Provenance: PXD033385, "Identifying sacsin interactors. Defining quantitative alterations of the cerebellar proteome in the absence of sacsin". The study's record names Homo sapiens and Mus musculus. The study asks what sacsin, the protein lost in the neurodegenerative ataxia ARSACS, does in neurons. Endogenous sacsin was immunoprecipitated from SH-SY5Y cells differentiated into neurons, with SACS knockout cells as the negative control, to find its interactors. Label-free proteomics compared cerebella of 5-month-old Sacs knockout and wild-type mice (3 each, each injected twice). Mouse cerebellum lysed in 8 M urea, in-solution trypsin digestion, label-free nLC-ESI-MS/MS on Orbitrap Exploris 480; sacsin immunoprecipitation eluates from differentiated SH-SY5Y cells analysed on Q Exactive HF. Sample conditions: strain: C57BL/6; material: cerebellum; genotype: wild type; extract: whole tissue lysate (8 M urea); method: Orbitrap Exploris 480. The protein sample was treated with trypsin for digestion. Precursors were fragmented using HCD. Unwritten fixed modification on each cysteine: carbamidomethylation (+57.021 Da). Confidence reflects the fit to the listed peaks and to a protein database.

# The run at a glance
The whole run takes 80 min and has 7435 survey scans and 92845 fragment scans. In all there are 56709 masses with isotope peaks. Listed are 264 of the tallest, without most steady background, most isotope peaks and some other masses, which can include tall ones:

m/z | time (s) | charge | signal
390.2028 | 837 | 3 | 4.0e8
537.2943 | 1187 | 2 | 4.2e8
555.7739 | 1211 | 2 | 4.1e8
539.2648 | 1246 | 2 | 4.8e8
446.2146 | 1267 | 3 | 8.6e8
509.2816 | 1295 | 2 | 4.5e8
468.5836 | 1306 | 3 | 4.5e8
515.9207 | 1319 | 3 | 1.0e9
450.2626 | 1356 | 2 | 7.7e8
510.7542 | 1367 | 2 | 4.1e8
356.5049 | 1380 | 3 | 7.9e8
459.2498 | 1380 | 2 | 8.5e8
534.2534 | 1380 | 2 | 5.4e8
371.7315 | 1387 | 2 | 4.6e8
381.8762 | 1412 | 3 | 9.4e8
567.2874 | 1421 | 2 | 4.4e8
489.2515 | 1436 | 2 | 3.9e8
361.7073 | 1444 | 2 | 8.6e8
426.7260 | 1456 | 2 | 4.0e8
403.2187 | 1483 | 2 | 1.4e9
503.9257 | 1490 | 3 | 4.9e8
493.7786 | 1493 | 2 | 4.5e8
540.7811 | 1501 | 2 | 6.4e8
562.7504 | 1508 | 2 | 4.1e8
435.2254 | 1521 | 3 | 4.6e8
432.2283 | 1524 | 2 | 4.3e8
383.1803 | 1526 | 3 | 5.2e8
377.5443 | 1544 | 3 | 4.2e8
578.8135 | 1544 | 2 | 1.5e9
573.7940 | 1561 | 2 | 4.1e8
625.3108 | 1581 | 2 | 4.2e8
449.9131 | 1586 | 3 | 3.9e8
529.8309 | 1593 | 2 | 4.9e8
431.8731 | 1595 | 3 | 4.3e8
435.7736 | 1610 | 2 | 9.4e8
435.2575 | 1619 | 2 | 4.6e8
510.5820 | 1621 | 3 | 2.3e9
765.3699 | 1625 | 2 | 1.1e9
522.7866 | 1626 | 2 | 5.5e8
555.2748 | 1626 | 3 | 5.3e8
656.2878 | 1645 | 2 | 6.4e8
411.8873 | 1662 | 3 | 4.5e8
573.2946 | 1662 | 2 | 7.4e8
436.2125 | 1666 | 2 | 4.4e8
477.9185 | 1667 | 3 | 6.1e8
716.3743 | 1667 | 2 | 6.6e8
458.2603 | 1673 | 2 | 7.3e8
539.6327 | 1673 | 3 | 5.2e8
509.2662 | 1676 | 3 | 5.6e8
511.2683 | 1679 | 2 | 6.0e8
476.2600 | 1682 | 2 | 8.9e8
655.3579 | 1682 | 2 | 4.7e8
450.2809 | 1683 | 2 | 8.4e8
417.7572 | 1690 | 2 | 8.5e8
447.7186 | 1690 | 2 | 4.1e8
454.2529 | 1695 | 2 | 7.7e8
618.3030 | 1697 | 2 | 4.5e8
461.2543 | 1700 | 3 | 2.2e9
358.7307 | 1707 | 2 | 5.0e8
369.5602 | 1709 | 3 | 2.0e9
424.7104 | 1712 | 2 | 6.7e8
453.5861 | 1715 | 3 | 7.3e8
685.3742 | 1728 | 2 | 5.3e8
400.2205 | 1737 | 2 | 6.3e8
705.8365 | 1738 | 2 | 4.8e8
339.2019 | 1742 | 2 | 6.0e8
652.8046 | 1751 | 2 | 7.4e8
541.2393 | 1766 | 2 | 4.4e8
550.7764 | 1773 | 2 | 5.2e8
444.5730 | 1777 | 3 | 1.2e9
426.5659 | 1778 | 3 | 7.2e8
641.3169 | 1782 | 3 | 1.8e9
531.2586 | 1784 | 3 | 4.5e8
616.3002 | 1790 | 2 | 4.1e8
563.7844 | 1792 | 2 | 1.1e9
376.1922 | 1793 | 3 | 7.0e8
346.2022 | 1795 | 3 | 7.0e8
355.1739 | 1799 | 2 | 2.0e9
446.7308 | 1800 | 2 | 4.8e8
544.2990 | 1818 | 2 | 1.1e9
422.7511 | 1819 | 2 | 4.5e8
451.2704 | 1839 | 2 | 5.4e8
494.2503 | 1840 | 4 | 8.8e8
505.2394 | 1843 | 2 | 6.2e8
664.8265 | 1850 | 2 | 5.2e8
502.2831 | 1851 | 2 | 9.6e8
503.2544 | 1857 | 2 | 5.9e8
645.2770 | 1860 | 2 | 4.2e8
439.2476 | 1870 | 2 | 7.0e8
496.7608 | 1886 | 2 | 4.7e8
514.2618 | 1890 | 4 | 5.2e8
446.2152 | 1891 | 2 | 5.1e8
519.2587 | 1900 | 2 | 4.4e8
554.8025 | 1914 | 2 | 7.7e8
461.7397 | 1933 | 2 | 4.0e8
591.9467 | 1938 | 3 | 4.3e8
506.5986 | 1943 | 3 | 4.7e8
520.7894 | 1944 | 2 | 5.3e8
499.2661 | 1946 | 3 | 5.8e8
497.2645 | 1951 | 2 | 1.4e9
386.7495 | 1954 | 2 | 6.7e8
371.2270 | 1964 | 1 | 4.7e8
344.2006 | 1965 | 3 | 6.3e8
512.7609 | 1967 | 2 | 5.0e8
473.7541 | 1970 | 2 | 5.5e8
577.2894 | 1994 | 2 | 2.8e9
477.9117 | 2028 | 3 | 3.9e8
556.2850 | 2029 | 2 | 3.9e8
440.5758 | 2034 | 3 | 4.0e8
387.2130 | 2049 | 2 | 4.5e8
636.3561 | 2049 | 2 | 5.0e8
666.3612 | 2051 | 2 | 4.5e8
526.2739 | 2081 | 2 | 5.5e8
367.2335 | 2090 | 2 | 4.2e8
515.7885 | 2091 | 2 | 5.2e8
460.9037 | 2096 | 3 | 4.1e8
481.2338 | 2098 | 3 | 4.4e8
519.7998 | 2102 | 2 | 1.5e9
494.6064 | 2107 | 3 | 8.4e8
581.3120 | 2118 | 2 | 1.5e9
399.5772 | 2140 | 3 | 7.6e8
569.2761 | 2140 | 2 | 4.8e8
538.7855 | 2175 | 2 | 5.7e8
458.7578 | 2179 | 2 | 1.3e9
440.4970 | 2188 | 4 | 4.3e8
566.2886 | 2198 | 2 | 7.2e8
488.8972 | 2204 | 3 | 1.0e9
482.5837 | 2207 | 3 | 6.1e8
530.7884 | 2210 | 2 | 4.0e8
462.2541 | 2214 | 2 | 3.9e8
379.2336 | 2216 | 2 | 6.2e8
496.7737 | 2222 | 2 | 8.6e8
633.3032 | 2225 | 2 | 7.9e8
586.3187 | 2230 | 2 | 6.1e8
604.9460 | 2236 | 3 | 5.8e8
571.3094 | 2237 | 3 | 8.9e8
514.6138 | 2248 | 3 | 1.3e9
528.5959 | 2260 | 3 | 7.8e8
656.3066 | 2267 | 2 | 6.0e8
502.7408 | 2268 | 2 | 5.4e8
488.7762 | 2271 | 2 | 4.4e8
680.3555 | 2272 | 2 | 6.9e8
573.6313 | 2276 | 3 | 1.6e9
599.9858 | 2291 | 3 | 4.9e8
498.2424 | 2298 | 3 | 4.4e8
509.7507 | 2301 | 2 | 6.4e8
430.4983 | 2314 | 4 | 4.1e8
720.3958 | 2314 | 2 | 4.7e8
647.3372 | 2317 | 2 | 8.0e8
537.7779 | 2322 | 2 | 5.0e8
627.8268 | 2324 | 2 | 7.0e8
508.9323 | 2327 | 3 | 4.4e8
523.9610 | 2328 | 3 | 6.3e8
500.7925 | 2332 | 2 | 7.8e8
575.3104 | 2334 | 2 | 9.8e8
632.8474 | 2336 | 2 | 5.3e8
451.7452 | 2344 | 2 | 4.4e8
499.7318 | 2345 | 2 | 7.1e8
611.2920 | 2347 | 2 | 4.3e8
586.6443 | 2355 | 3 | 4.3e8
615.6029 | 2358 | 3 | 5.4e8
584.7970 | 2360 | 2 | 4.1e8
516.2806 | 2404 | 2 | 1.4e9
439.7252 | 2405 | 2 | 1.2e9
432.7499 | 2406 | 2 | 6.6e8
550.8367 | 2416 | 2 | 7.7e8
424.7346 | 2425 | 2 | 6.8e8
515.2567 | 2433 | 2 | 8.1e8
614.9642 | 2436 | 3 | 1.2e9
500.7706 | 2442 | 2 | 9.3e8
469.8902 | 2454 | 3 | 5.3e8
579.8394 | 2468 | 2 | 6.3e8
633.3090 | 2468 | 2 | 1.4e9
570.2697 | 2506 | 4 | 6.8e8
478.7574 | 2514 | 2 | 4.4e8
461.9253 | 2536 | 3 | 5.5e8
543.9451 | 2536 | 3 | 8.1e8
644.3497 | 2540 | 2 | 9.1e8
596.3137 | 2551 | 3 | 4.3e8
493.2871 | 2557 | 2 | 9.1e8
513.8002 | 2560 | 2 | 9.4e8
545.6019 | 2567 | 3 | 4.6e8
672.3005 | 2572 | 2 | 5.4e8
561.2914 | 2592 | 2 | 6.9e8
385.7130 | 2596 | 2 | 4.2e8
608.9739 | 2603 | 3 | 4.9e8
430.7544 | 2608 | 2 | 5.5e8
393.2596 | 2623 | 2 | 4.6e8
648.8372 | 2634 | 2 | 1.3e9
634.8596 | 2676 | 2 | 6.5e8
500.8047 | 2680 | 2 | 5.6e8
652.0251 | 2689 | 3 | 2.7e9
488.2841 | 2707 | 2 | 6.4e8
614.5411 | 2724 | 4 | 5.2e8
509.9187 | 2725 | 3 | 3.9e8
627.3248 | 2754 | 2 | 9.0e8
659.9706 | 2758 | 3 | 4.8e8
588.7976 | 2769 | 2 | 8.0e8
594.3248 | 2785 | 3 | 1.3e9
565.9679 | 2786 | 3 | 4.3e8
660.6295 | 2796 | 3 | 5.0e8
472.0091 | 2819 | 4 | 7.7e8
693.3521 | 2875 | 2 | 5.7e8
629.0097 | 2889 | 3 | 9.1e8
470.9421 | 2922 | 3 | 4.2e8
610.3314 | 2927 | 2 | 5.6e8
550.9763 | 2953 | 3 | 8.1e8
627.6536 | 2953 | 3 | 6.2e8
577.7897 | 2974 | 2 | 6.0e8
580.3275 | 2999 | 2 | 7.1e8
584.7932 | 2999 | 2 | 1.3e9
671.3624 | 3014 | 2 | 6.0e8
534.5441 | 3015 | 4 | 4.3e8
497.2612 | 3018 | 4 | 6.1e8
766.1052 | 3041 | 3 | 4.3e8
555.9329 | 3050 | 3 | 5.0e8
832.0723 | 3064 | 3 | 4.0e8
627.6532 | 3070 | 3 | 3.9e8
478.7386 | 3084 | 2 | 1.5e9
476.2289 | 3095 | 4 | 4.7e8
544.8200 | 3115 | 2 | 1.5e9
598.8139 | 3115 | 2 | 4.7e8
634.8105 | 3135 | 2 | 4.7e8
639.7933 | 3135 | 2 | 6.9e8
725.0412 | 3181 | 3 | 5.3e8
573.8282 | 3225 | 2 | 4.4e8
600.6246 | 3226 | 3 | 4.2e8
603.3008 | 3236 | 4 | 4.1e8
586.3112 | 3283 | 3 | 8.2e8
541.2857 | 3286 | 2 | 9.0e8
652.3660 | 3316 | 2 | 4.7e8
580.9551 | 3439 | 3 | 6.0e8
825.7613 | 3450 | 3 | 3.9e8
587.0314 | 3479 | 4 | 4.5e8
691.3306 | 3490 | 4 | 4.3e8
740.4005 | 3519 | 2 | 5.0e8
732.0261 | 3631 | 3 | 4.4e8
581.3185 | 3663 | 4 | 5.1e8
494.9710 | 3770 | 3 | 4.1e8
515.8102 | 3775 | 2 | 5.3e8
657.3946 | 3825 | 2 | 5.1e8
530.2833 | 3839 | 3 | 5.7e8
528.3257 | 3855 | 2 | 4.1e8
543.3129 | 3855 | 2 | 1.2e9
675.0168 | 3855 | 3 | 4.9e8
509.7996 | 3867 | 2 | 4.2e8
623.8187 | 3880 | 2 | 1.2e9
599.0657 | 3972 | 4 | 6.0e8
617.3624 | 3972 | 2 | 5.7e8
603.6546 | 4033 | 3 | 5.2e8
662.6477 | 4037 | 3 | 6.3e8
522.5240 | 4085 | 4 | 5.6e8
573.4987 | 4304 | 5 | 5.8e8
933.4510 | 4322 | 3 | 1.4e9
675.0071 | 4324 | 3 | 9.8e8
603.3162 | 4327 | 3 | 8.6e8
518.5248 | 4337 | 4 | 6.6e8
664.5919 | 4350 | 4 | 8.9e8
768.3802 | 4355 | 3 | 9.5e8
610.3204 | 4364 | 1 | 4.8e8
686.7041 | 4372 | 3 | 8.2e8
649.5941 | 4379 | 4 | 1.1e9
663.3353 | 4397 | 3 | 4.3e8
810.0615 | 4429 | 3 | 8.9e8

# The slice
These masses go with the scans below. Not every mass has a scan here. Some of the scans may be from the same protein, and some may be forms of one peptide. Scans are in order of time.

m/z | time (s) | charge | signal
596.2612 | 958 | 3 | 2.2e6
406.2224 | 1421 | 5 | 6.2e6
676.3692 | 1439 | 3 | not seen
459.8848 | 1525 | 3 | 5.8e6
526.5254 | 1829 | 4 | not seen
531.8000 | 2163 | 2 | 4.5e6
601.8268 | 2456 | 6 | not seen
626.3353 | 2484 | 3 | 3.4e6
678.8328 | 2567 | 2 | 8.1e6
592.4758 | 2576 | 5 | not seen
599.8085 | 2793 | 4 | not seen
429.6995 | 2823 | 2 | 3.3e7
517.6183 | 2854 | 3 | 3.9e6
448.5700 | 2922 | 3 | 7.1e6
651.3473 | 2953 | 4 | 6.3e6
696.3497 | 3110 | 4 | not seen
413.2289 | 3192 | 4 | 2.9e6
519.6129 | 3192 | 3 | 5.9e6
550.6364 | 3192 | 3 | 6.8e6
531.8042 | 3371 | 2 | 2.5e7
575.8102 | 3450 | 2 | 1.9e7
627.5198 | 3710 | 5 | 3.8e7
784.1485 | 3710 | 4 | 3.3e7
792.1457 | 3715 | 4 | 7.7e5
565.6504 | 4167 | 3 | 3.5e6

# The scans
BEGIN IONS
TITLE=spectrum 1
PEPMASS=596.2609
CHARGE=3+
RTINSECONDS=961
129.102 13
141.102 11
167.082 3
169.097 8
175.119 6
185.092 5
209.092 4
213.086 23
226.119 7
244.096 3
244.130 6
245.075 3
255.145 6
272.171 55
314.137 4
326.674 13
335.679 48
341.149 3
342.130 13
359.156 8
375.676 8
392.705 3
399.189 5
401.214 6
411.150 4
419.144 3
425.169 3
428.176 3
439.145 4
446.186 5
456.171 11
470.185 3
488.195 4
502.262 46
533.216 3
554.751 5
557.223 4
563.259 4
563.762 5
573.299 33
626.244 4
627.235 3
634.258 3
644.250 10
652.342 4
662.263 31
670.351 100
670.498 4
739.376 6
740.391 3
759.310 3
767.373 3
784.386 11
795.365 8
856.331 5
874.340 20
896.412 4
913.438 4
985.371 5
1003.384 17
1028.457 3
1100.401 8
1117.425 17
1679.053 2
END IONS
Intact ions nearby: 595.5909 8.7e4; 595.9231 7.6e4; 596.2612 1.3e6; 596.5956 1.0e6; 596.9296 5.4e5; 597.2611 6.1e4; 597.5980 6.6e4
Top hit: DKDSSEPDENPATEPR
Estimated probability: 98%
Could also be: none
Protein: Hepatic and glial cell adhesion molecule (Hepacam, Q640R3)
Ions assigned: y1 at 175.119; y2 at 272.171; y3 at 401.214; y4 at 502.262; y5 at 573.299; y6 at 670.351; y6++ at 335.679; y7 at 784.386; y7++ at 392.705; y8 at 913.438; y9 at 1028.457; y10++ at 563.259; b2 at 244.130; b3 at 359.156; b4 at 446.186; b5 at 533.216; b6 at 662.263; b7 at 759.310; b8 at 874.340; b9 at 1003.384; b10 at 1117.425; y2-NH3 at 255.145; y6-H2O at 652.342; y6-H2O++ at 326.674; y7-NH3 at 767.373; y8-NH3 at 896.412; y10-NH3++ at 554.751; b2-H2O at 226.119; b3-H2O at 341.149; b3-NH3 at 342.130; b4-H2O at 428.176; b6-H2O at 644.250; b8-H2O at 856.331; b9-H2O at 985.371; b10-NH3 at 1100.401; b12-H2O++ at 634.258; PA-CO internal at 141.102; PA internal at 169.097; PD-CO internal at 185.092; PD internal at 213.086; DE internal at 245.075; SEP internal at 314.137; PATE internal at 399.189; DSSE internal at 419.144; PDEN internal at 456.171; y10++ 13C at 563.762

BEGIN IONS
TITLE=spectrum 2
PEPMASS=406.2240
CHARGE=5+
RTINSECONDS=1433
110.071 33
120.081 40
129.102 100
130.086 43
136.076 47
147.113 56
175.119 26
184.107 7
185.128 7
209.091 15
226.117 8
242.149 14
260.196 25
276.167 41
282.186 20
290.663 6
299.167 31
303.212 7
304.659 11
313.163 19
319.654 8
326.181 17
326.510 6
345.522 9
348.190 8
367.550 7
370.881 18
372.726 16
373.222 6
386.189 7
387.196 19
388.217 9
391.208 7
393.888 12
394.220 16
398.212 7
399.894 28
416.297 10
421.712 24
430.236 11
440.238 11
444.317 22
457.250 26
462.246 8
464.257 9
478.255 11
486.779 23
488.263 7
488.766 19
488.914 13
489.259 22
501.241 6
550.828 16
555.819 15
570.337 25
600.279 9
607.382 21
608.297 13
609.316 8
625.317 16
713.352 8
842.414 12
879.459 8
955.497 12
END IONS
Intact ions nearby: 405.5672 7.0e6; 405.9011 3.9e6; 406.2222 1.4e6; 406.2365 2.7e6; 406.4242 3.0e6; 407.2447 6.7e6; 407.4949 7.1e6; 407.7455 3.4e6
Top hit: ARYPHLGQKPGGSDFLRK
Estimated probability: 99%
Could also be: none
Protein: cAMP-regulated phosphoprotein 19 (Arpp19, P56212)
Ions assigned: y1 at 147.113; y2 at 303.212; y3 at 416.297; y4++ at 282.186; y8 at 879.459; y8++ at 440.238; y9++ at 488.766; y9+++ at 326.181; b3 at 391.208; b4 at 488.263; b5 at 625.317; b5++ at 313.163; b7++ at 398.212; b8++ at 462.246; b14+++ at 488.914; y1-H2O at 129.102; y1-NH3 at 130.086; b5-NH3 at 608.297; immonium H at 110.071; immonium F at 120.081; immonium Y at 136.076

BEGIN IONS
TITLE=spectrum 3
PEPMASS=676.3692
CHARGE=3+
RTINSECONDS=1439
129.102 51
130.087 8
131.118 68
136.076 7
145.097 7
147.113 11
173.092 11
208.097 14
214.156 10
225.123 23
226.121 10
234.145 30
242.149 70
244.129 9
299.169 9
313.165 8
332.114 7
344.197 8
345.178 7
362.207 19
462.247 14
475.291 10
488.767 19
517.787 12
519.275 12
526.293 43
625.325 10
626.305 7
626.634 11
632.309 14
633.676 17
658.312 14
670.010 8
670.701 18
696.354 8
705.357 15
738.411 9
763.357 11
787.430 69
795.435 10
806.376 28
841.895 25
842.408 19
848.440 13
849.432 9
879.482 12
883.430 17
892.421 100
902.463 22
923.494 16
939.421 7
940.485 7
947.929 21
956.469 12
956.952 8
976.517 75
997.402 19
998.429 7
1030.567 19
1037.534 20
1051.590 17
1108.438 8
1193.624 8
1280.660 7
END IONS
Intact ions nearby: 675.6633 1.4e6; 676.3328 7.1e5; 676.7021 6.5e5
The same neutral mass as scan 2, at another charge and at about the same time. Shared peaks include scan 2's b5, b5++, b8++, y1 and y9++.
Top hit: ARYPHLGQKPGGSDFLRK
Estimated probability: 90%
Could also be: none
Protein: cAMP-regulated phosphoprotein 19 (Arpp19, P56212)
Ions assigned: y1 at 147.113; y8 at 879.482; y9 at 976.517; y9++ at 488.767; b5 at 625.325; b5++ at 313.165; b6 at 738.411; b7 at 795.435; b8 at 923.494; b8++ at 462.247; b9 at 1051.590; b9++ at 526.293; y1-H2O at 129.102; y1-NH3 at 130.087; b9-NH3++ at 517.787; precursor-NH3+++ at 670.701; immonium Y at 136.076

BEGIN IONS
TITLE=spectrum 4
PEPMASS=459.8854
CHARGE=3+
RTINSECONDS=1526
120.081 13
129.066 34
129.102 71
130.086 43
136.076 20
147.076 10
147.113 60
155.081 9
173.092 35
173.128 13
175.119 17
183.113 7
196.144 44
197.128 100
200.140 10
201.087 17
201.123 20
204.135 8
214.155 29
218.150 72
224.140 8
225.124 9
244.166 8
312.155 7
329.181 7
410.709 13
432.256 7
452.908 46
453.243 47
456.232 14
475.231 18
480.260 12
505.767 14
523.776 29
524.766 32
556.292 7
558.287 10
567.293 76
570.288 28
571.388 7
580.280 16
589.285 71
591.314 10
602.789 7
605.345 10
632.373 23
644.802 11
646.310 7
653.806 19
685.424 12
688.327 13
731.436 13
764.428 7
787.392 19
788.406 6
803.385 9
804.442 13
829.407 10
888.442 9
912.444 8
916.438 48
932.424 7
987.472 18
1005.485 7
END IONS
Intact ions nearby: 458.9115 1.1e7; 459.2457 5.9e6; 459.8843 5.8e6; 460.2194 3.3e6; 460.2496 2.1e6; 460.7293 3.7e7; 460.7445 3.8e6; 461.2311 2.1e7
Top hit: AEEVEYYYRR
Estimated probability: 99%
Could also be: none
Protein: Kinesin light chain 2 (Klc2, O88448)
Ions assigned: y1 at 175.119; y5++ at 410.709; y6++ at 475.231; y7++ at 524.766; y8++ at 589.285; y9++ at 653.806; b2 at 201.087; y5-NH3 at 803.385; y6-NH3 at 932.424; y8-H2O++ at 580.280; y9-H2O++ at 644.802; a2 at 173.092; immonium Y at 136.076

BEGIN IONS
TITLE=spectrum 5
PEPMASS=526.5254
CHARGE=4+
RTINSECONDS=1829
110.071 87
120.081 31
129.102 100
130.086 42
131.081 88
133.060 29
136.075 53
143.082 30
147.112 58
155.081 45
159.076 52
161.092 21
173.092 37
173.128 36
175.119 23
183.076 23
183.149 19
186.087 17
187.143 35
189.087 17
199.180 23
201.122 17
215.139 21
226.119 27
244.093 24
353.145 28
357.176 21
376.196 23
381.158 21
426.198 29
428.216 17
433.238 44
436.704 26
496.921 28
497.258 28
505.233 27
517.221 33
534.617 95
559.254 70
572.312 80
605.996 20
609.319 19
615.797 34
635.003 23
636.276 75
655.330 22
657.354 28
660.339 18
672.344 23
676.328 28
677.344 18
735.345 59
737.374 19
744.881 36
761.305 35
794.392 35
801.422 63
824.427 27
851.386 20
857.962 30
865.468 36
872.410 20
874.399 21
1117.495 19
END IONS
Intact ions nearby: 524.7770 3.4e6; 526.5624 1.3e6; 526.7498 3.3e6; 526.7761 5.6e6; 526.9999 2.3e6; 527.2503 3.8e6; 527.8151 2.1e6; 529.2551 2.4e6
Top hit: EASTLIDRPAPQFERASSK
Estimated probability: 99%
Could also be: none
Protein: Band 4.1-like protein 2 (Epb41l2, O70318)
Ions assigned: y1 at 147.112; y3++ at 161.092; y7 at 824.427; y11++ at 609.319; y13++ at 744.881; y13+++ at 496.921; y14++ at 801.422; y14+++ at 534.617; y15++ at 857.962; y15+++ at 572.312; y16+++ at 605.996; y17+++ at 635.003; y1-H2O at 129.102; y1-NH3 at 130.086; b2-H2O at 183.076; a2 at 173.092; immonium F at 120.081; y13+++ 13C at 497.258
Likely co-fragmented peptide: SADKDPM(ox)LLSGTHVMEGSGR (4+, m/z 526.75): b2 at 159.076; y1 at 175.119; y4 at 376.196; y5 at 505.233; b5 at 517.221; y6 at 636.276; y7 at 735.345; b8 at 874.399

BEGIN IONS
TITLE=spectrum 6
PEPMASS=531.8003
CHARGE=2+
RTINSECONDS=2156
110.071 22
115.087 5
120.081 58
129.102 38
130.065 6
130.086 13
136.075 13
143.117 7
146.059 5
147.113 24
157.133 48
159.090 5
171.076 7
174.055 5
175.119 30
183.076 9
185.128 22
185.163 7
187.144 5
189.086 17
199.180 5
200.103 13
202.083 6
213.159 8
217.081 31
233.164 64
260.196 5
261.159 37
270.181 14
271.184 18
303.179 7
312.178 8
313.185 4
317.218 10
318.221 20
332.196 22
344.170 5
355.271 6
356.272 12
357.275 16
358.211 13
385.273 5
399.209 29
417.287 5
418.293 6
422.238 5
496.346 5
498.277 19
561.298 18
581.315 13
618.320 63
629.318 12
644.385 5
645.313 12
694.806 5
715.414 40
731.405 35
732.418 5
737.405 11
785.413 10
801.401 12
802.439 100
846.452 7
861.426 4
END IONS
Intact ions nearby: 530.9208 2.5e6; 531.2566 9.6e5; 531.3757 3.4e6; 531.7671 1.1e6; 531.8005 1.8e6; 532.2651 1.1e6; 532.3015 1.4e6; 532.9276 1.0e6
Top hit: FIAIGPSTTR
Estimated probability: 99%
Could also be: none
Protein: Uroporphyrinogen-III synthase (Uros, P51163)
Ions assigned: y1 at 175.119; y5 at 561.298; y6 at 618.320; y7 at 731.405; y8 at 802.439; b2 at 261.159; b3 at 332.196; y8-NH3 at 785.413; a2 at 233.164; immonium F at 120.081

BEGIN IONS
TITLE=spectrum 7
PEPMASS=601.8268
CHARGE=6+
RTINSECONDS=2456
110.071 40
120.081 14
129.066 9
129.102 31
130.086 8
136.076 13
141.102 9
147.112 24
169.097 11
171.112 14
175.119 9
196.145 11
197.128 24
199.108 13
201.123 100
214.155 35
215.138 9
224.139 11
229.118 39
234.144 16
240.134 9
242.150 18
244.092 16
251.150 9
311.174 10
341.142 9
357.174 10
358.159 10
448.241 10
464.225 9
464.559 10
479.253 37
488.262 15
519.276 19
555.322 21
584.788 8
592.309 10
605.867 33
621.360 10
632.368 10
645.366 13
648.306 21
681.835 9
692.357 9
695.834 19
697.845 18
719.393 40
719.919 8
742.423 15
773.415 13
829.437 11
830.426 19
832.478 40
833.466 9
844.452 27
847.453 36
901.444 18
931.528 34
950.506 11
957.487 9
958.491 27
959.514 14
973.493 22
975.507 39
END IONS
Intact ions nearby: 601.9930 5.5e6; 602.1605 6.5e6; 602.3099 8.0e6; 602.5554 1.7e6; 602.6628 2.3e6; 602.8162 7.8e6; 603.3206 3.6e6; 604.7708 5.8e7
Top hit: QLPAAAPDKTEVTGDHIPTPQDLPQRKPSLVASK
Estimated probability: 60%
Could also be: none
Protein: cAMP-regulated phosphoprotein 19 (Arpp19, P56212), if the peptide is right
Ions assigned: y1 at 147.112; y2 at 234.144; y11++ at 605.867; y13++ at 719.919; y15++ at 832.478; y15+++ at 555.322; y17++ at 931.528; y17+++ at 621.360; b2 at 242.150; y1-H2O at 129.102; y1-NH3 at 130.086; b2-H2O at 224.139; b10-H2O++ at 488.262; a2 at 214.155; PAA internal at 240.134; PAAA internal at 311.174; immonium H at 110.071
Likely co-fragmented peptide: DIQQSLADVSK (2+, m/z 602.31): b2 at 229.118; b3 at 357.174; y4 at 448.241; y5 at 519.276; y7 at 719.393; y8 at 847.453; y9 at 975.507

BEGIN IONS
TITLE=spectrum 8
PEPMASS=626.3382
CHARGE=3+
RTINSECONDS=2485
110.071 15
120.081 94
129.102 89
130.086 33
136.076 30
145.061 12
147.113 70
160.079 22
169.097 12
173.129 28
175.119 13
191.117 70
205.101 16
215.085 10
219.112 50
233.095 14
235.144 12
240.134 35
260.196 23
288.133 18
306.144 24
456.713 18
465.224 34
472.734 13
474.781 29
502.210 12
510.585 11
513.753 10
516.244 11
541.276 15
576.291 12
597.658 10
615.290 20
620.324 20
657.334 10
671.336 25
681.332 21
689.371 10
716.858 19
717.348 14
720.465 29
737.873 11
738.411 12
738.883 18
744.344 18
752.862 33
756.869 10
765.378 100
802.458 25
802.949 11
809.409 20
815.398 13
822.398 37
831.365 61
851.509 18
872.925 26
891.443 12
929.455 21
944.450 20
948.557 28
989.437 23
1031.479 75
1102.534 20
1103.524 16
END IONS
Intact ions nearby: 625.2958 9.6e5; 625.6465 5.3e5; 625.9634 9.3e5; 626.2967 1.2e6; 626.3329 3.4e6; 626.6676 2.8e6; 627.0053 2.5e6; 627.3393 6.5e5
Top hit: SGEQERKNPMALYILK
Estimated probability: 99%
Could also be: none
Protein: Hepatic and glial cell adhesion molecule (Hepacam, Q640R3)
Ions assigned: y1 at 147.113; y2 at 260.196; y6 at 720.465; y7 at 851.509; y8 at 948.557; y8++ at 474.781; y12++ at 738.411; y13++ at 802.458; b2 at 145.061; b7 at 815.398; b8 at 929.455; b8++ at 465.224; b9++ at 513.753; b12++ at 671.336; b13++ at 752.862; b14++ at 809.409; y1-H2O at 129.102; y1-NH3 at 130.086; b8-NH3++ at 456.713; b13-NH3++ at 744.344; precursor-H2O+++ at 620.324; PMALYI internal at 689.371; immonium Y at 136.076

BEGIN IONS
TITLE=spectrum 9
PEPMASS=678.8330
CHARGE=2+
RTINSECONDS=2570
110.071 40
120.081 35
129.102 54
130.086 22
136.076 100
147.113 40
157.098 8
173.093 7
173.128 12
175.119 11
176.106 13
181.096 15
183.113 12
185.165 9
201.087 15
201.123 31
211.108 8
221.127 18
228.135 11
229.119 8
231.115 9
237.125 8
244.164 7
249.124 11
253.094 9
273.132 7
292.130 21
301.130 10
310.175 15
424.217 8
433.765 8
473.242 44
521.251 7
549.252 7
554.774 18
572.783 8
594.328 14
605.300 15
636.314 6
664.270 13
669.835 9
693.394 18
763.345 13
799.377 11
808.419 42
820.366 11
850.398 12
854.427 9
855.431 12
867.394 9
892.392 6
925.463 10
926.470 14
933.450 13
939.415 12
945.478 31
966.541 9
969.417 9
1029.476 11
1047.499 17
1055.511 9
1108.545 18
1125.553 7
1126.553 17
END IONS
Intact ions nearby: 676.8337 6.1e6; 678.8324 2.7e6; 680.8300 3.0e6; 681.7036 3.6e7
Top hit: FTYHDVGLNYK
Estimated probability: 99%
Could also be: none
Protein: Protein NDRG2 (Ndrg2, Q9QYG0)
Ions assigned: y1 at 147.113; y2 at 310.175; y3 at 424.217; y5 at 594.328; y6 at 693.394; y7 at 808.419; y8 at 945.478; y8++ at 473.242; y9 at 1108.545; y9++ at 554.774; y10++ at 605.300; b2 at 249.124; b4 at 549.252; b5 at 664.270; b6 at 763.345; b7 at 820.366; b8 at 933.450; b9 at 1047.499; y1-H2O at 129.102; y1-NH3 at 130.086; b2-H2O at 231.115; b9-H2O at 1029.476; a2 at 221.127; a4 at 521.251; precursor-H2O++ at 669.835; VG internal at 157.098; LN internal at 228.135; HD internal at 253.094; YH internal at 301.130; immonium H at 110.071; immonium F at 120.081; immonium Y at 136.076

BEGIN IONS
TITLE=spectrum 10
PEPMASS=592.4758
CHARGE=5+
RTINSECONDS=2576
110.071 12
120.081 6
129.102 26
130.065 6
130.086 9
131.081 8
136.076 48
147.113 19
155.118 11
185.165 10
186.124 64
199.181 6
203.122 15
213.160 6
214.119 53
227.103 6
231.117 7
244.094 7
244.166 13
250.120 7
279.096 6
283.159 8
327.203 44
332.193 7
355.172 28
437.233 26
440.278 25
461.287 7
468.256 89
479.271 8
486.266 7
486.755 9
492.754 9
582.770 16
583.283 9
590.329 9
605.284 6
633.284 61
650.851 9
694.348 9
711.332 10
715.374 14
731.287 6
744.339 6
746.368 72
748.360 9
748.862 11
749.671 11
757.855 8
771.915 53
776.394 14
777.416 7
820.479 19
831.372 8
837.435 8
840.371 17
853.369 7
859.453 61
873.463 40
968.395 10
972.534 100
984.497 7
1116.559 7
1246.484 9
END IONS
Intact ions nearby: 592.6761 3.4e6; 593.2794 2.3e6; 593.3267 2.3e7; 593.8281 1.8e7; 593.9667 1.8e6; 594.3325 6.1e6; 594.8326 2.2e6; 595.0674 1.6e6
Top hit: ESRLPEDDERPPEEYDQPWEWKK
Estimated probability: 90%
Could also be: none
Protein: SH2 domain-containing adapter protein F (SHF, Q7M4L6, Homo sapiens)
Ions assigned: y1 at 147.113; y3 at 461.287; y4 at 590.329; y6 at 873.463; y6++ at 437.233; y8 at 1116.559; y17+++ at 749.671; b4 at 486.266; b12++ at 711.332; b14++ at 840.371; y1-H2O at 129.102; y1-NH3 at 130.086; y7-NH3 at 984.497; y7-NH3++ at 492.754; b3-H2O at 355.172; b4-H2O at 468.256; b5-H2O++ at 283.159; b6-H2O at 694.348; b10-H2O++ at 605.284; b14-H2O++ at 831.372; PPEEYD internal at 731.287; immonium Y at 136.076

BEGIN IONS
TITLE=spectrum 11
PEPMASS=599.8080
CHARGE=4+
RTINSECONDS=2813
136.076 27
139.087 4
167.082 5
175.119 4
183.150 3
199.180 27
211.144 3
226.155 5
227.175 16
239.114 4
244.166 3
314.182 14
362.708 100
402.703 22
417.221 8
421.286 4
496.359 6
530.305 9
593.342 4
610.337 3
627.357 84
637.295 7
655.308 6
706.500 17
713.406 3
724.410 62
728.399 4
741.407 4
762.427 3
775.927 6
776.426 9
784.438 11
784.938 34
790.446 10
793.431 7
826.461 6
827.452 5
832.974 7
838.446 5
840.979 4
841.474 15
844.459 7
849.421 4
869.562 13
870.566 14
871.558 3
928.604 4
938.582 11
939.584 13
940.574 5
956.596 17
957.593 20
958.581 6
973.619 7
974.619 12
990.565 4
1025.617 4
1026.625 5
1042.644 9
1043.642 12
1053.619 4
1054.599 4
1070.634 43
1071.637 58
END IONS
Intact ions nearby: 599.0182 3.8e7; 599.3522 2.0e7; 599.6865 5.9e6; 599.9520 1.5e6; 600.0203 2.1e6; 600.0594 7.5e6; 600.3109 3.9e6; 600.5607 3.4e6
Top hit: THSVETPYGSVTFTVYGTPKPK
Estimated probability: 90%
Could also be: none
Protein: Protein NDRG2 (Ndrg2, Q9QYG0)
Ions assigned: y2 at 244.166; y7 at 790.446; y9 at 990.565; y14++ at 741.407; b2 at 239.114; b6 at 655.308; y2-H2O at 226.155; b6-H2O at 637.295; immonium Y at 136.076
Likely co-fragmented peptide: ILIRPLYSNPPLNGAR (3+, m/z 598.68): y1 at 175.119; b2 at 227.175; y4 at 417.221; b4 at 496.359; y5 at 530.305; y6 at 627.357; b6 at 706.500; y7 at 724.410; b7 at 869.562; b8 at 956.596; b9 at 1070.634

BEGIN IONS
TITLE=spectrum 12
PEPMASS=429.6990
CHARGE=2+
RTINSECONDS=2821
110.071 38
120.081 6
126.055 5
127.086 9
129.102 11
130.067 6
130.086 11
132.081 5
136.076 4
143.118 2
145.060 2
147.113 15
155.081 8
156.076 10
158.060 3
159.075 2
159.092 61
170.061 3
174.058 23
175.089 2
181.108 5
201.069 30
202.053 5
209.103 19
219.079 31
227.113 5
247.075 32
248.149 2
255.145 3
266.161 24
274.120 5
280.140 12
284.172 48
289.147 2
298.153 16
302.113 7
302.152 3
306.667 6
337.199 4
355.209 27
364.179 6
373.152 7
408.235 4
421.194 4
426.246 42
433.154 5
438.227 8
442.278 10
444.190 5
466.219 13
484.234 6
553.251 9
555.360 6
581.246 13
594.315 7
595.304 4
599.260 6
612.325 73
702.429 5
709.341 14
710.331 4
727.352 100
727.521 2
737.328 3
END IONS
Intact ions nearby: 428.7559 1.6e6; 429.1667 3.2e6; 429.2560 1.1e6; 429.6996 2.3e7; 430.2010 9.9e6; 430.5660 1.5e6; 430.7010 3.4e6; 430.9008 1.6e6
Top hit: MDWAAHK
Estimated probability: 99%
Could also be: none
Protein: Protein NDRG2 (Ndrg2, Q9QYG0)
Ions assigned: y1 at 147.113; y2 at 284.172; y3 at 355.209; y4 at 426.246; y5 at 612.325; y5++ at 306.667; y6 at 727.352; y6++ at 364.179; b2 at 247.075; b3 at 433.154; y1-H2O at 129.102; y1-NH3 at 130.086; y2-H2O at 266.161; y3-H2O at 337.199; y4-H2O at 408.235; y5-NH3 at 595.304; y5-NH3++ at 298.153; y6-H2O at 709.341; y6-NH3 at 710.331; a2 at 219.079; AH-CO internal at 181.108; AH internal at 209.103; DW-CO internal at 274.120; AAH internal at 280.140; DW internal at 302.113; DWA internal at 373.152; DWAA internal at 444.190; WAAH internal at 466.219; immonium H at 110.071; immonium W at 159.092

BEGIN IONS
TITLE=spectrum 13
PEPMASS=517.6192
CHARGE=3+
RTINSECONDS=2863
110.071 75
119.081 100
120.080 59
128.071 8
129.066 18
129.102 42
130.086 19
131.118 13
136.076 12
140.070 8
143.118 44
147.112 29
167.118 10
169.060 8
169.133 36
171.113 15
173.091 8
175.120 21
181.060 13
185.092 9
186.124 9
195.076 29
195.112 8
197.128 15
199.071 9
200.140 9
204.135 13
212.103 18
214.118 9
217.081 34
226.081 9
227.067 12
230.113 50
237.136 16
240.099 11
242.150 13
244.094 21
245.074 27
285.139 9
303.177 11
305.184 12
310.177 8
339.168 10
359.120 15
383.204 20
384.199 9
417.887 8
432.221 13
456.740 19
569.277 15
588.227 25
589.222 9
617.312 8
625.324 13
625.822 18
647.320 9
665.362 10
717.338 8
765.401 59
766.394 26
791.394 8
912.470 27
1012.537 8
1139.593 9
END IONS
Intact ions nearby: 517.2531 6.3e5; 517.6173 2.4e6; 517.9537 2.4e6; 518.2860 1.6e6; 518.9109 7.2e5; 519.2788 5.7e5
Top hit: GIIQQVFPVHEQR
Estimated probability: 99%
Could also be: none
Protein: Anoctamin-8 (Ano8, Q6PB70)
Ions assigned: y1 at 175.120; y2 at 303.177; y3 at 432.221; y4 at 569.277; y4++ at 285.139; y6 at 765.401; y6++ at 383.204; y7 at 912.470; y7++ at 456.740; y9 at 1139.593; b2 at 171.113; y10-H2O++ at 625.324; y10-NH3++ at 625.822; a2 at 143.118; immonium H at 110.071; immonium F at 120.080

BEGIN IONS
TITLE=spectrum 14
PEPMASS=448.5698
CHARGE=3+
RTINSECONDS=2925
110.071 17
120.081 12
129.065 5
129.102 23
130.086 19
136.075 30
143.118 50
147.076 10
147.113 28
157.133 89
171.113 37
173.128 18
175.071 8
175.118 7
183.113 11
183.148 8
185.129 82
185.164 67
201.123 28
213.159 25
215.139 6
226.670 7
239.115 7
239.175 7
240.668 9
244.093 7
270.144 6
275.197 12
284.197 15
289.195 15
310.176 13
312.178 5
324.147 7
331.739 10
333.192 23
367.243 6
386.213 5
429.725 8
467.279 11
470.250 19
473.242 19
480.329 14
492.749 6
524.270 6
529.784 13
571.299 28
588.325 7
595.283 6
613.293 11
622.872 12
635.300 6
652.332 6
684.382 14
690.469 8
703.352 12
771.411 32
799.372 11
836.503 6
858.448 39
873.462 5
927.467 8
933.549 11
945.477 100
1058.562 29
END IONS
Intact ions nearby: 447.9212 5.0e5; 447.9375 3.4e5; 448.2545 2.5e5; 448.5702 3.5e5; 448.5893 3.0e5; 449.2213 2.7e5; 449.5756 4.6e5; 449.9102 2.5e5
Top hit: REISSSPT(-h2o)SKNR
Estimated probability: 55%
Could also be: REISSSPTS(-h2o)KNR, probability 30%
Same sequence; the site is what is uncertain.
Protein: Serine/arginine repetitive matrix protein 2 (Srrm2, Q8BTI8)
Ions assigned for the first candidate: y1 at 175.118; y6 at 684.382; y7 at 771.411; y7++ at 386.213; y8 at 858.448; y8++ at 429.725; y9 at 945.477; y9++ at 473.242; y10 at 1058.562; y10++ at 529.784; b9 at 927.467

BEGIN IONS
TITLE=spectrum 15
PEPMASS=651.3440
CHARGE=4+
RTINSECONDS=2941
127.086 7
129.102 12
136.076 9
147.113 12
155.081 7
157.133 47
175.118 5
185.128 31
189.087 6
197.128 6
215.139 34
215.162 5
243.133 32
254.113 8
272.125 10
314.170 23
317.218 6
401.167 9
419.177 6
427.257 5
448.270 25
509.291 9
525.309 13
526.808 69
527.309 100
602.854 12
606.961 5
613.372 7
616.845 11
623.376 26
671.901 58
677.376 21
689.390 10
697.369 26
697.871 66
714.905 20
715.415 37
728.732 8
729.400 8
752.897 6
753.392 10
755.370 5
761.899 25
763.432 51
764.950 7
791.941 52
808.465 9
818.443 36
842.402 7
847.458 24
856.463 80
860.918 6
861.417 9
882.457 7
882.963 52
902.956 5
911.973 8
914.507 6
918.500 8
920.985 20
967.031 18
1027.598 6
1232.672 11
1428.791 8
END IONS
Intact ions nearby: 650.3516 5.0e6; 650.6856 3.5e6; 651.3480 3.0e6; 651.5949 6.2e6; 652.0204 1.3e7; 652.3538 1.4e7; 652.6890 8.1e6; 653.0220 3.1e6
Top hit: STTEPGPPGYSVSPPVPGRSPGLPIR
Estimated probability: 99%
Could also be: none
Protein: Hepatic and glial cell adhesion molecule (Hepacam, Q640R3)
Ions assigned: y1 at 175.118; y8++ at 448.270; y10++ at 525.309; y12++ at 623.376; y13++ at 671.901; y14++ at 715.415; y15++ at 764.950; y16++ at 808.465; y18++ at 918.500; y19++ at 967.031; y20+++ at 677.376; y22+++ at 728.732; b2 at 189.087; b4 at 419.177; b3-H2O at 272.125; b4-H2O at 401.167; immonium Y at 136.076

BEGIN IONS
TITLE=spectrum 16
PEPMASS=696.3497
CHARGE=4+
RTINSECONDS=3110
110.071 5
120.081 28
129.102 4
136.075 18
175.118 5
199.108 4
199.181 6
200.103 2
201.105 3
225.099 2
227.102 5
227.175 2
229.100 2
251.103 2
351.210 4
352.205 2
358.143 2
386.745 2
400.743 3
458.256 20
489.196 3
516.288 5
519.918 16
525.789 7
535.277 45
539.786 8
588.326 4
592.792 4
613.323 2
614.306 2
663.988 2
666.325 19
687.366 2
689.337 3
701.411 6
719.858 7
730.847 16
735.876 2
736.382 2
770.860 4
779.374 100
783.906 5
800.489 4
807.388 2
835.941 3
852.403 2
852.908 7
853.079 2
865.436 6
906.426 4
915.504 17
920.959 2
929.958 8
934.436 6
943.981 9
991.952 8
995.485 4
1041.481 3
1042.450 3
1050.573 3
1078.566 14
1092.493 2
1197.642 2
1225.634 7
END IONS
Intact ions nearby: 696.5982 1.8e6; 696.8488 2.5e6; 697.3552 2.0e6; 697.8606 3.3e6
Top hit: ILHSHLVDYFPEFDGPQRDAQAAR
Estimated probability: 99%
Could also be: none
Protein: Guanine nucleotide-binding protein subunit alpha-11 (Gna11, P21278)
Ions assigned: y1 at 175.118; y5 at 516.288; y10++ at 535.277; y11++ at 592.792; y12++ at 666.325; y13++ at 730.847; y14++ at 779.374; y14+++ at 519.918; y15++ at 852.908; y17++ at 991.952; y18++ at 1041.481; b2 at 227.175; b5 at 588.326; b6 at 701.411; b6++ at 351.210; b7++ at 400.743; b8 at 915.504; b8++ at 458.256; b9 at 1078.566; b9++ at 539.786; b10 at 1225.634; b10++ at 613.323; y14-NH3++ at 770.860; a2 at 199.181; a9 at 1050.573; a10 at 1197.642; PE-CO internal at 199.108; AQ internal at 200.103; HS internal at 225.099; PE internal at 227.102; PEFD internal at 489.196; immonium H at 110.071; immonium F at 120.081; immonium Y at 136.075

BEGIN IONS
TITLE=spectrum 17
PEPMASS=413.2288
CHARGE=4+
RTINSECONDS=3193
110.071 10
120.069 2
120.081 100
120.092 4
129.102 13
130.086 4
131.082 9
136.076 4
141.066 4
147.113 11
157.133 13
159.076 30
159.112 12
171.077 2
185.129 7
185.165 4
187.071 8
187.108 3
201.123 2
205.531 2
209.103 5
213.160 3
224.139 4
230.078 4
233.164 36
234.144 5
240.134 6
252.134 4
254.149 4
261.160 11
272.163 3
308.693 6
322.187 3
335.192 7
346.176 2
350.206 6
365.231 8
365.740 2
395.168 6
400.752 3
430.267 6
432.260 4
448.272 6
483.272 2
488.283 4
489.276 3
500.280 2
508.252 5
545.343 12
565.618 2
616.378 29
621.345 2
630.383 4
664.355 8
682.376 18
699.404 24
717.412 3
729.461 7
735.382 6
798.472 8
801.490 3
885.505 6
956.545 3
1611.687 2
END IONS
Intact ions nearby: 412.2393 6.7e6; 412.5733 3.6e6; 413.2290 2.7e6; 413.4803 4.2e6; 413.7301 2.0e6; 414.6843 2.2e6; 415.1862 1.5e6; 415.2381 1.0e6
Top hit: DAAHLLNDALAIREK
Estimated probability: 99%
Could also be: none
Protein: Kinesin light chain 2 (Klc2, O88448)
Ions assigned: y1 at 147.113; y3 at 432.260; y4 at 545.343; y5 at 616.378; y5++ at 308.693; y6 at 729.461; y6++ at 365.231; y7++ at 400.752; b2 at 187.071; b4 at 395.168; b5 at 508.252; b7 at 735.382; y1-H2O at 129.102; y1-NH3 at 130.086; a2 at 159.076; AHL internal at 322.187; immonium H at 110.071

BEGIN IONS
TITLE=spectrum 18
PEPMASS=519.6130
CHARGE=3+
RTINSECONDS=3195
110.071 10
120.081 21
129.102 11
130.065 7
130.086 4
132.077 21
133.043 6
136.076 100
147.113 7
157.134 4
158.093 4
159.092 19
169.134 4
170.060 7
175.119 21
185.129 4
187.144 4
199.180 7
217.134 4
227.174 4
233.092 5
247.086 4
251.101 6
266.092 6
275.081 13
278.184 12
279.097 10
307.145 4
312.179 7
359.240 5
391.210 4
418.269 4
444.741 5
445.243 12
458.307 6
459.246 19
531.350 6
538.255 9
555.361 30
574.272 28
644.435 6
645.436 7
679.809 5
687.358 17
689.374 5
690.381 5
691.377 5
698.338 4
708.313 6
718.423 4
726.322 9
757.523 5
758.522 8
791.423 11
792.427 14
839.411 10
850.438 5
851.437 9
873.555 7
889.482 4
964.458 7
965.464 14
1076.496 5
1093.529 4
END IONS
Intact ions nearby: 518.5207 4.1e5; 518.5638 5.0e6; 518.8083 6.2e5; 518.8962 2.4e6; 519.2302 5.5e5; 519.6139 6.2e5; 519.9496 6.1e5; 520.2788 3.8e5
Top hit: GAEHMSLLYPVAIR
Estimated probability: 90%
Could also be: none
Protein: SH2 domain-containing adapter protein F (SHF, Q7M4L6, Homo sapiens)
Ions assigned: y1 at 175.119; y3 at 359.240; y4 at 458.307; y5 at 555.361; y5++ at 278.184; y6 at 718.423; b7 at 726.322; b8 at 839.411; y1-NH3 at 158.093; b7-H2O at 708.313; immonium H at 110.071; immonium Y at 136.076
Likely co-fragmented peptide: NCWQNYLDFHR (3+, m/z 518.23): b2 at 275.081; y2 at 312.179; y3 at 459.246; y4 at 574.272; y5 at 687.358; y7 at 964.458

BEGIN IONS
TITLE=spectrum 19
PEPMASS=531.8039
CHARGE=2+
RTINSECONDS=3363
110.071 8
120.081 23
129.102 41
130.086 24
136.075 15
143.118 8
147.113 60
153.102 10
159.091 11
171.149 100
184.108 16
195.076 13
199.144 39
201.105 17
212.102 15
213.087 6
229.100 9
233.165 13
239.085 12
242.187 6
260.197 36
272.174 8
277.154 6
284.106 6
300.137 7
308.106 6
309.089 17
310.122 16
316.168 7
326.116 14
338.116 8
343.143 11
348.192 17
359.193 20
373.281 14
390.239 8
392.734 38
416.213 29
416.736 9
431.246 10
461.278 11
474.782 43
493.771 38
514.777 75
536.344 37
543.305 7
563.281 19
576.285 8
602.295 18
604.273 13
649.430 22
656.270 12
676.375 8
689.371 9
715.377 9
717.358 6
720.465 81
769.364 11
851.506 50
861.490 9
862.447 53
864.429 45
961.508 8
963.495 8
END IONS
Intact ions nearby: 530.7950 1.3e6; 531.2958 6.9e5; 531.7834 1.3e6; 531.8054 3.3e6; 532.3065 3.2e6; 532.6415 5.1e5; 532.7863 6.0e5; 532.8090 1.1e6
Against scan 8, this peptide measures about 814.40 Da lighter. Recurring here: that scan's y1, y2, y6, y7 and y8++.
Top hit: NPMALYILK
Estimated probability: 99%
Could also be: none
Protein: Hepatic and glial cell adhesion molecule (Hepacam, Q640R3)
Ions assigned: y1 at 147.113; y2 at 260.197; y3 at 373.281; y4 at 536.344; y5 at 649.430; y6 at 720.465; y7 at 851.506; y8++ at 474.782; b2 at 212.102; b3 at 343.143; y1-H2O at 129.102; y1-NH3 at 130.086; y2-H2O at 242.187; b2-NH3 at 195.076; b3-NH3 at 326.116; a2 at 184.108; PMA internal at 300.137; MAL internal at 316.168; ALY internal at 348.192; LYI internal at 390.239; ALYI internal at 461.278; PMALY internal at 576.285; PMALYI internal at 689.371; immonium Y at 136.075

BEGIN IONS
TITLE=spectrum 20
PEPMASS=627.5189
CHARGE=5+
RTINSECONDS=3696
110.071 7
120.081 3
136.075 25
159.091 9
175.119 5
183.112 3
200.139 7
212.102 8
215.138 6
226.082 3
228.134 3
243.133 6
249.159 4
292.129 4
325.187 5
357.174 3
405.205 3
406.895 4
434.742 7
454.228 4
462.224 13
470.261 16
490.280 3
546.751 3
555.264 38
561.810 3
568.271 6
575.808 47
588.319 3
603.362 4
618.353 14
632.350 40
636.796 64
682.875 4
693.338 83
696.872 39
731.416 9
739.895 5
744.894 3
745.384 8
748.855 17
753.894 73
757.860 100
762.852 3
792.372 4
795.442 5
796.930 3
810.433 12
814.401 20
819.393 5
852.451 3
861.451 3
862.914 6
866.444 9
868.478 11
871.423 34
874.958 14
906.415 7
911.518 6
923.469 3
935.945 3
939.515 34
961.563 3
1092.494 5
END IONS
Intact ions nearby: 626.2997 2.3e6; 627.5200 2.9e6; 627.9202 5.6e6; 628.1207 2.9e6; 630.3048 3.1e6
Top hit: YRGIIQHAPNLENIELYWNSYNNRR
Estimated probability: 99%
Could also be: none
Protein: Protein NDRG2 (Ndrg2, Q9QYG0)
Ions assigned: y1 at 175.119; y6++ at 405.205; y7++ at 462.224; y8++ at 555.264; y9++ at 636.796; y10++ at 693.338; y11++ at 757.860; y12++ at 814.401; y13++ at 871.423; y14++ at 935.945; b4 at 490.280; b5 at 603.362; b6 at 731.416; b7 at 868.478; b7++ at 434.742; b8 at 939.515; b8++ at 470.261; b10++ at 575.808; b11++ at 632.350; b12++ at 696.872; b13++ at 753.894; b14++ at 810.433; b15++ at 874.958; y6-NH3 at 792.372; y7-NH3 at 906.415; y8-NH3 at 1092.494; y8-NH3++ at 546.751; y11-H2O++ at 748.855; y13-NH3++ at 862.914; b13-H2O++ at 744.894; b13-NH3++ at 745.384; b15-NH3++ at 866.444; a8 at 911.518; NL-CO internal at 200.139; PN internal at 212.102; LE-CO internal at 215.138; NL internal at 228.134; LE internal at 243.133; PNL internal at 325.187; NLE internal at 357.174; PNLE internal at 454.228; PNLEN internal at 568.271; immonium H at 110.071; immonium Y at 136.075; immonium W at 159.091

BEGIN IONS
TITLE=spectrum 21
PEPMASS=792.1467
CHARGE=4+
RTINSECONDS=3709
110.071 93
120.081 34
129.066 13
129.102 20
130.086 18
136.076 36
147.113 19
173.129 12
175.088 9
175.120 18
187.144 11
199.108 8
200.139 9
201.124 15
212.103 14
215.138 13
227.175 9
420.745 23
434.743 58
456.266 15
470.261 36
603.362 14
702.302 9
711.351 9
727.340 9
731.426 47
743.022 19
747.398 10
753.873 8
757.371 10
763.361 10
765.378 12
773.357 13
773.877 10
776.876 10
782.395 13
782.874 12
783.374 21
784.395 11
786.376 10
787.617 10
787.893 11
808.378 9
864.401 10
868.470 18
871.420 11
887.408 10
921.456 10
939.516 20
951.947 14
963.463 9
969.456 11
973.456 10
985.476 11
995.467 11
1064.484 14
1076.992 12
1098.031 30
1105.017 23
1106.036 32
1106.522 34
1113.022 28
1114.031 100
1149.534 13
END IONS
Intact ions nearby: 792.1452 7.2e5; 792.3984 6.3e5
Top hit: YRGIIQHAPNLENIELYW(diox)NSYNNRR
Estimated probability: 30%
Could also be: none
Protein: Protein NDRG2 (Ndrg2, Q9QYG0), if the peptide is right
Ions assigned: y1 at 175.120; y13++ at 887.408; y14++ at 951.947; y17++ at 1114.031; y17+++ at 743.022; y18++ at 1149.534; b5 at 603.362; b6 at 731.426; b7 at 868.470; b7++ at 434.743; b8 at 939.516; b8++ at 470.261; y17-H2O++ at 1105.017; precursor-NH3++++ at 787.893; PN internal at 212.103; II internal at 227.175; immonium H at 110.071; immonium Y at 136.076

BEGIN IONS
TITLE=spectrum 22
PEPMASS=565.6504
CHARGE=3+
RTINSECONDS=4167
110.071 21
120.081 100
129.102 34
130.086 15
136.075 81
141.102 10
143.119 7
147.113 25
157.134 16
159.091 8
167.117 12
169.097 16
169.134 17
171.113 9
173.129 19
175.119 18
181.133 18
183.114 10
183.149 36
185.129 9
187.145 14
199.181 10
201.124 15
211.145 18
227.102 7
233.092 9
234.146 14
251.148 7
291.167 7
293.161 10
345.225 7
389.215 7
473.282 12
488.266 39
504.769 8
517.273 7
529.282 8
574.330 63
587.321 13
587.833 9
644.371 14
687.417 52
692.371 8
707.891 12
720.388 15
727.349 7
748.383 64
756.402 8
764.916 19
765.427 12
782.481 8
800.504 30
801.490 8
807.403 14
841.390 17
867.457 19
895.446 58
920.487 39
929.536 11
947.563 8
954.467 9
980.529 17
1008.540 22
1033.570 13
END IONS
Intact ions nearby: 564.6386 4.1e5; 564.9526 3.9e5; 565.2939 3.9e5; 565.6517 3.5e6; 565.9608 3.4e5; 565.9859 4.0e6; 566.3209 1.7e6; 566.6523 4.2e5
Top hit: RSLMPYFLLTQAVR
Estimated probability: 99%
Could also be: none
Protein: 26S proteasome non-ATPase regulatory subunit 3 (Psmd3, P14685)
Ions assigned: y1 at 175.119; y3 at 345.225; y4 at 473.282; y5 at 574.330; y6 at 687.417; y7 at 800.504; y8 at 947.563; b4 at 488.266; b5++ at 293.161; b6 at 748.383; b7 at 895.446; b8 at 1008.540; b8++ at 504.769; y7-H2O at 782.481; a6 at 720.388; a7 at 867.457; AV-CO internal at 143.119; AV internal at 171.113; SL-CO internal at 173.129; SL-H2O internal at 183.114; SL internal at 201.124; immonium F at 120.081; immonium Y at 136.075

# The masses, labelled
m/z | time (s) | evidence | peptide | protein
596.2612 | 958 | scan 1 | DKDSSEPDENPATEPR | Hepacam
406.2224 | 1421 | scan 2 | ARYPHLGQKPGGSDFLRK | Arpp19
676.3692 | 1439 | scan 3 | ARYPHLGQKPGGSDFLRK | Arpp19
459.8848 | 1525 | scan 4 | AEEVEYYYRR | Klc2
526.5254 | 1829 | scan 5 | EASTLIDRPAPQFERASSK | Epb41l2
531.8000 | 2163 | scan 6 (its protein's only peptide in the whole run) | FIAIGPSTTR | Uros (rests on one peptide)
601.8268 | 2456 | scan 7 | QLPAAAPDKTEVTGDHIPTPQDLPQRKPSLVASK (uncertain) | Arpp19, if the peptide is right
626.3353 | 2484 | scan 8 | SGEQERKNPMALYILK | Hepacam
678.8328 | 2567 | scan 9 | FTYHDVGLNYK | Ndrg2
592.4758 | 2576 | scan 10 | ESRLPEDDERPPEEYDQPWEWKK | SHF
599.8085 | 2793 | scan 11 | THSVETPYGSVTFTVYGTPKPK | Ndrg2
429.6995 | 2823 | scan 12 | MDWAAHK | Ndrg2
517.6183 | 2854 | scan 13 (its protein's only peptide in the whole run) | GIIQQVFPVHEQR | Ano8 (rests on one peptide)
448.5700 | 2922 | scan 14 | REISSSPT(-h2o)SKNR (site uncertain) | Srrm2
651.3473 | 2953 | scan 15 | STTEPGPPGYSVSPPVPGRSPGLPIR | Hepacam
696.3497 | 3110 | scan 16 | ILHSHLVDYFPEFDGPQRDAQAAR | Gna11
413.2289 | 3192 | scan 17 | DAAHLLNDALAIREK | Klc2
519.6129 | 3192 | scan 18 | GAEHMSLLYPVAIR | SHF
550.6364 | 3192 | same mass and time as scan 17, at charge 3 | DAAHLLNDALAIREK | Klc2
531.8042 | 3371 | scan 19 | NPMALYILK | Hepacam
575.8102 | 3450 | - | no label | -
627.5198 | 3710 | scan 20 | YRGIIQHAPNLENIELYWNSYNNRR | Ndrg2
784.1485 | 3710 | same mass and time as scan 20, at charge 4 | YRGIIQHAPNLENIELYWNSYNNRR | Ndrg2
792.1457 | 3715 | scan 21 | YRGIIQHAPNLENIELYW(diox)NSYNNRR (only a guess) | Ndrg2, if the peptide is right
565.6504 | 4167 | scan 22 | RSLMPYFLLTQAVR | Psmd3

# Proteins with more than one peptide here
- Scans 1, 8, 15 and 19: 4 peptides of Hepatic and glial cell adhesion molecule (Hepacam, Q640R3). These scans cover residues 301-358 of its 418 residues.
- Scans 4 and 17: 2 peptides of Kinesin light chain 2 (Klc2, O88448). These scans cover residues 257-271 and 339-348 of its 599 residues.
- Scans 9, 11, 12 and 20: 4 peptides of Protein NDRG2 (Ndrg2, Q9QYG0). These scans cover residues 40-61, 66-76, 179-185 and 217-241 of its 371 residues. Scan 21 may belong here too.
- Scans 10 and 18: 2 peptides of SH2 domain-containing adapter protein F (SHF, Q7M4L6, Homo sapiens). These scans cover residues 187-209 and 408-421 of its 423 residues.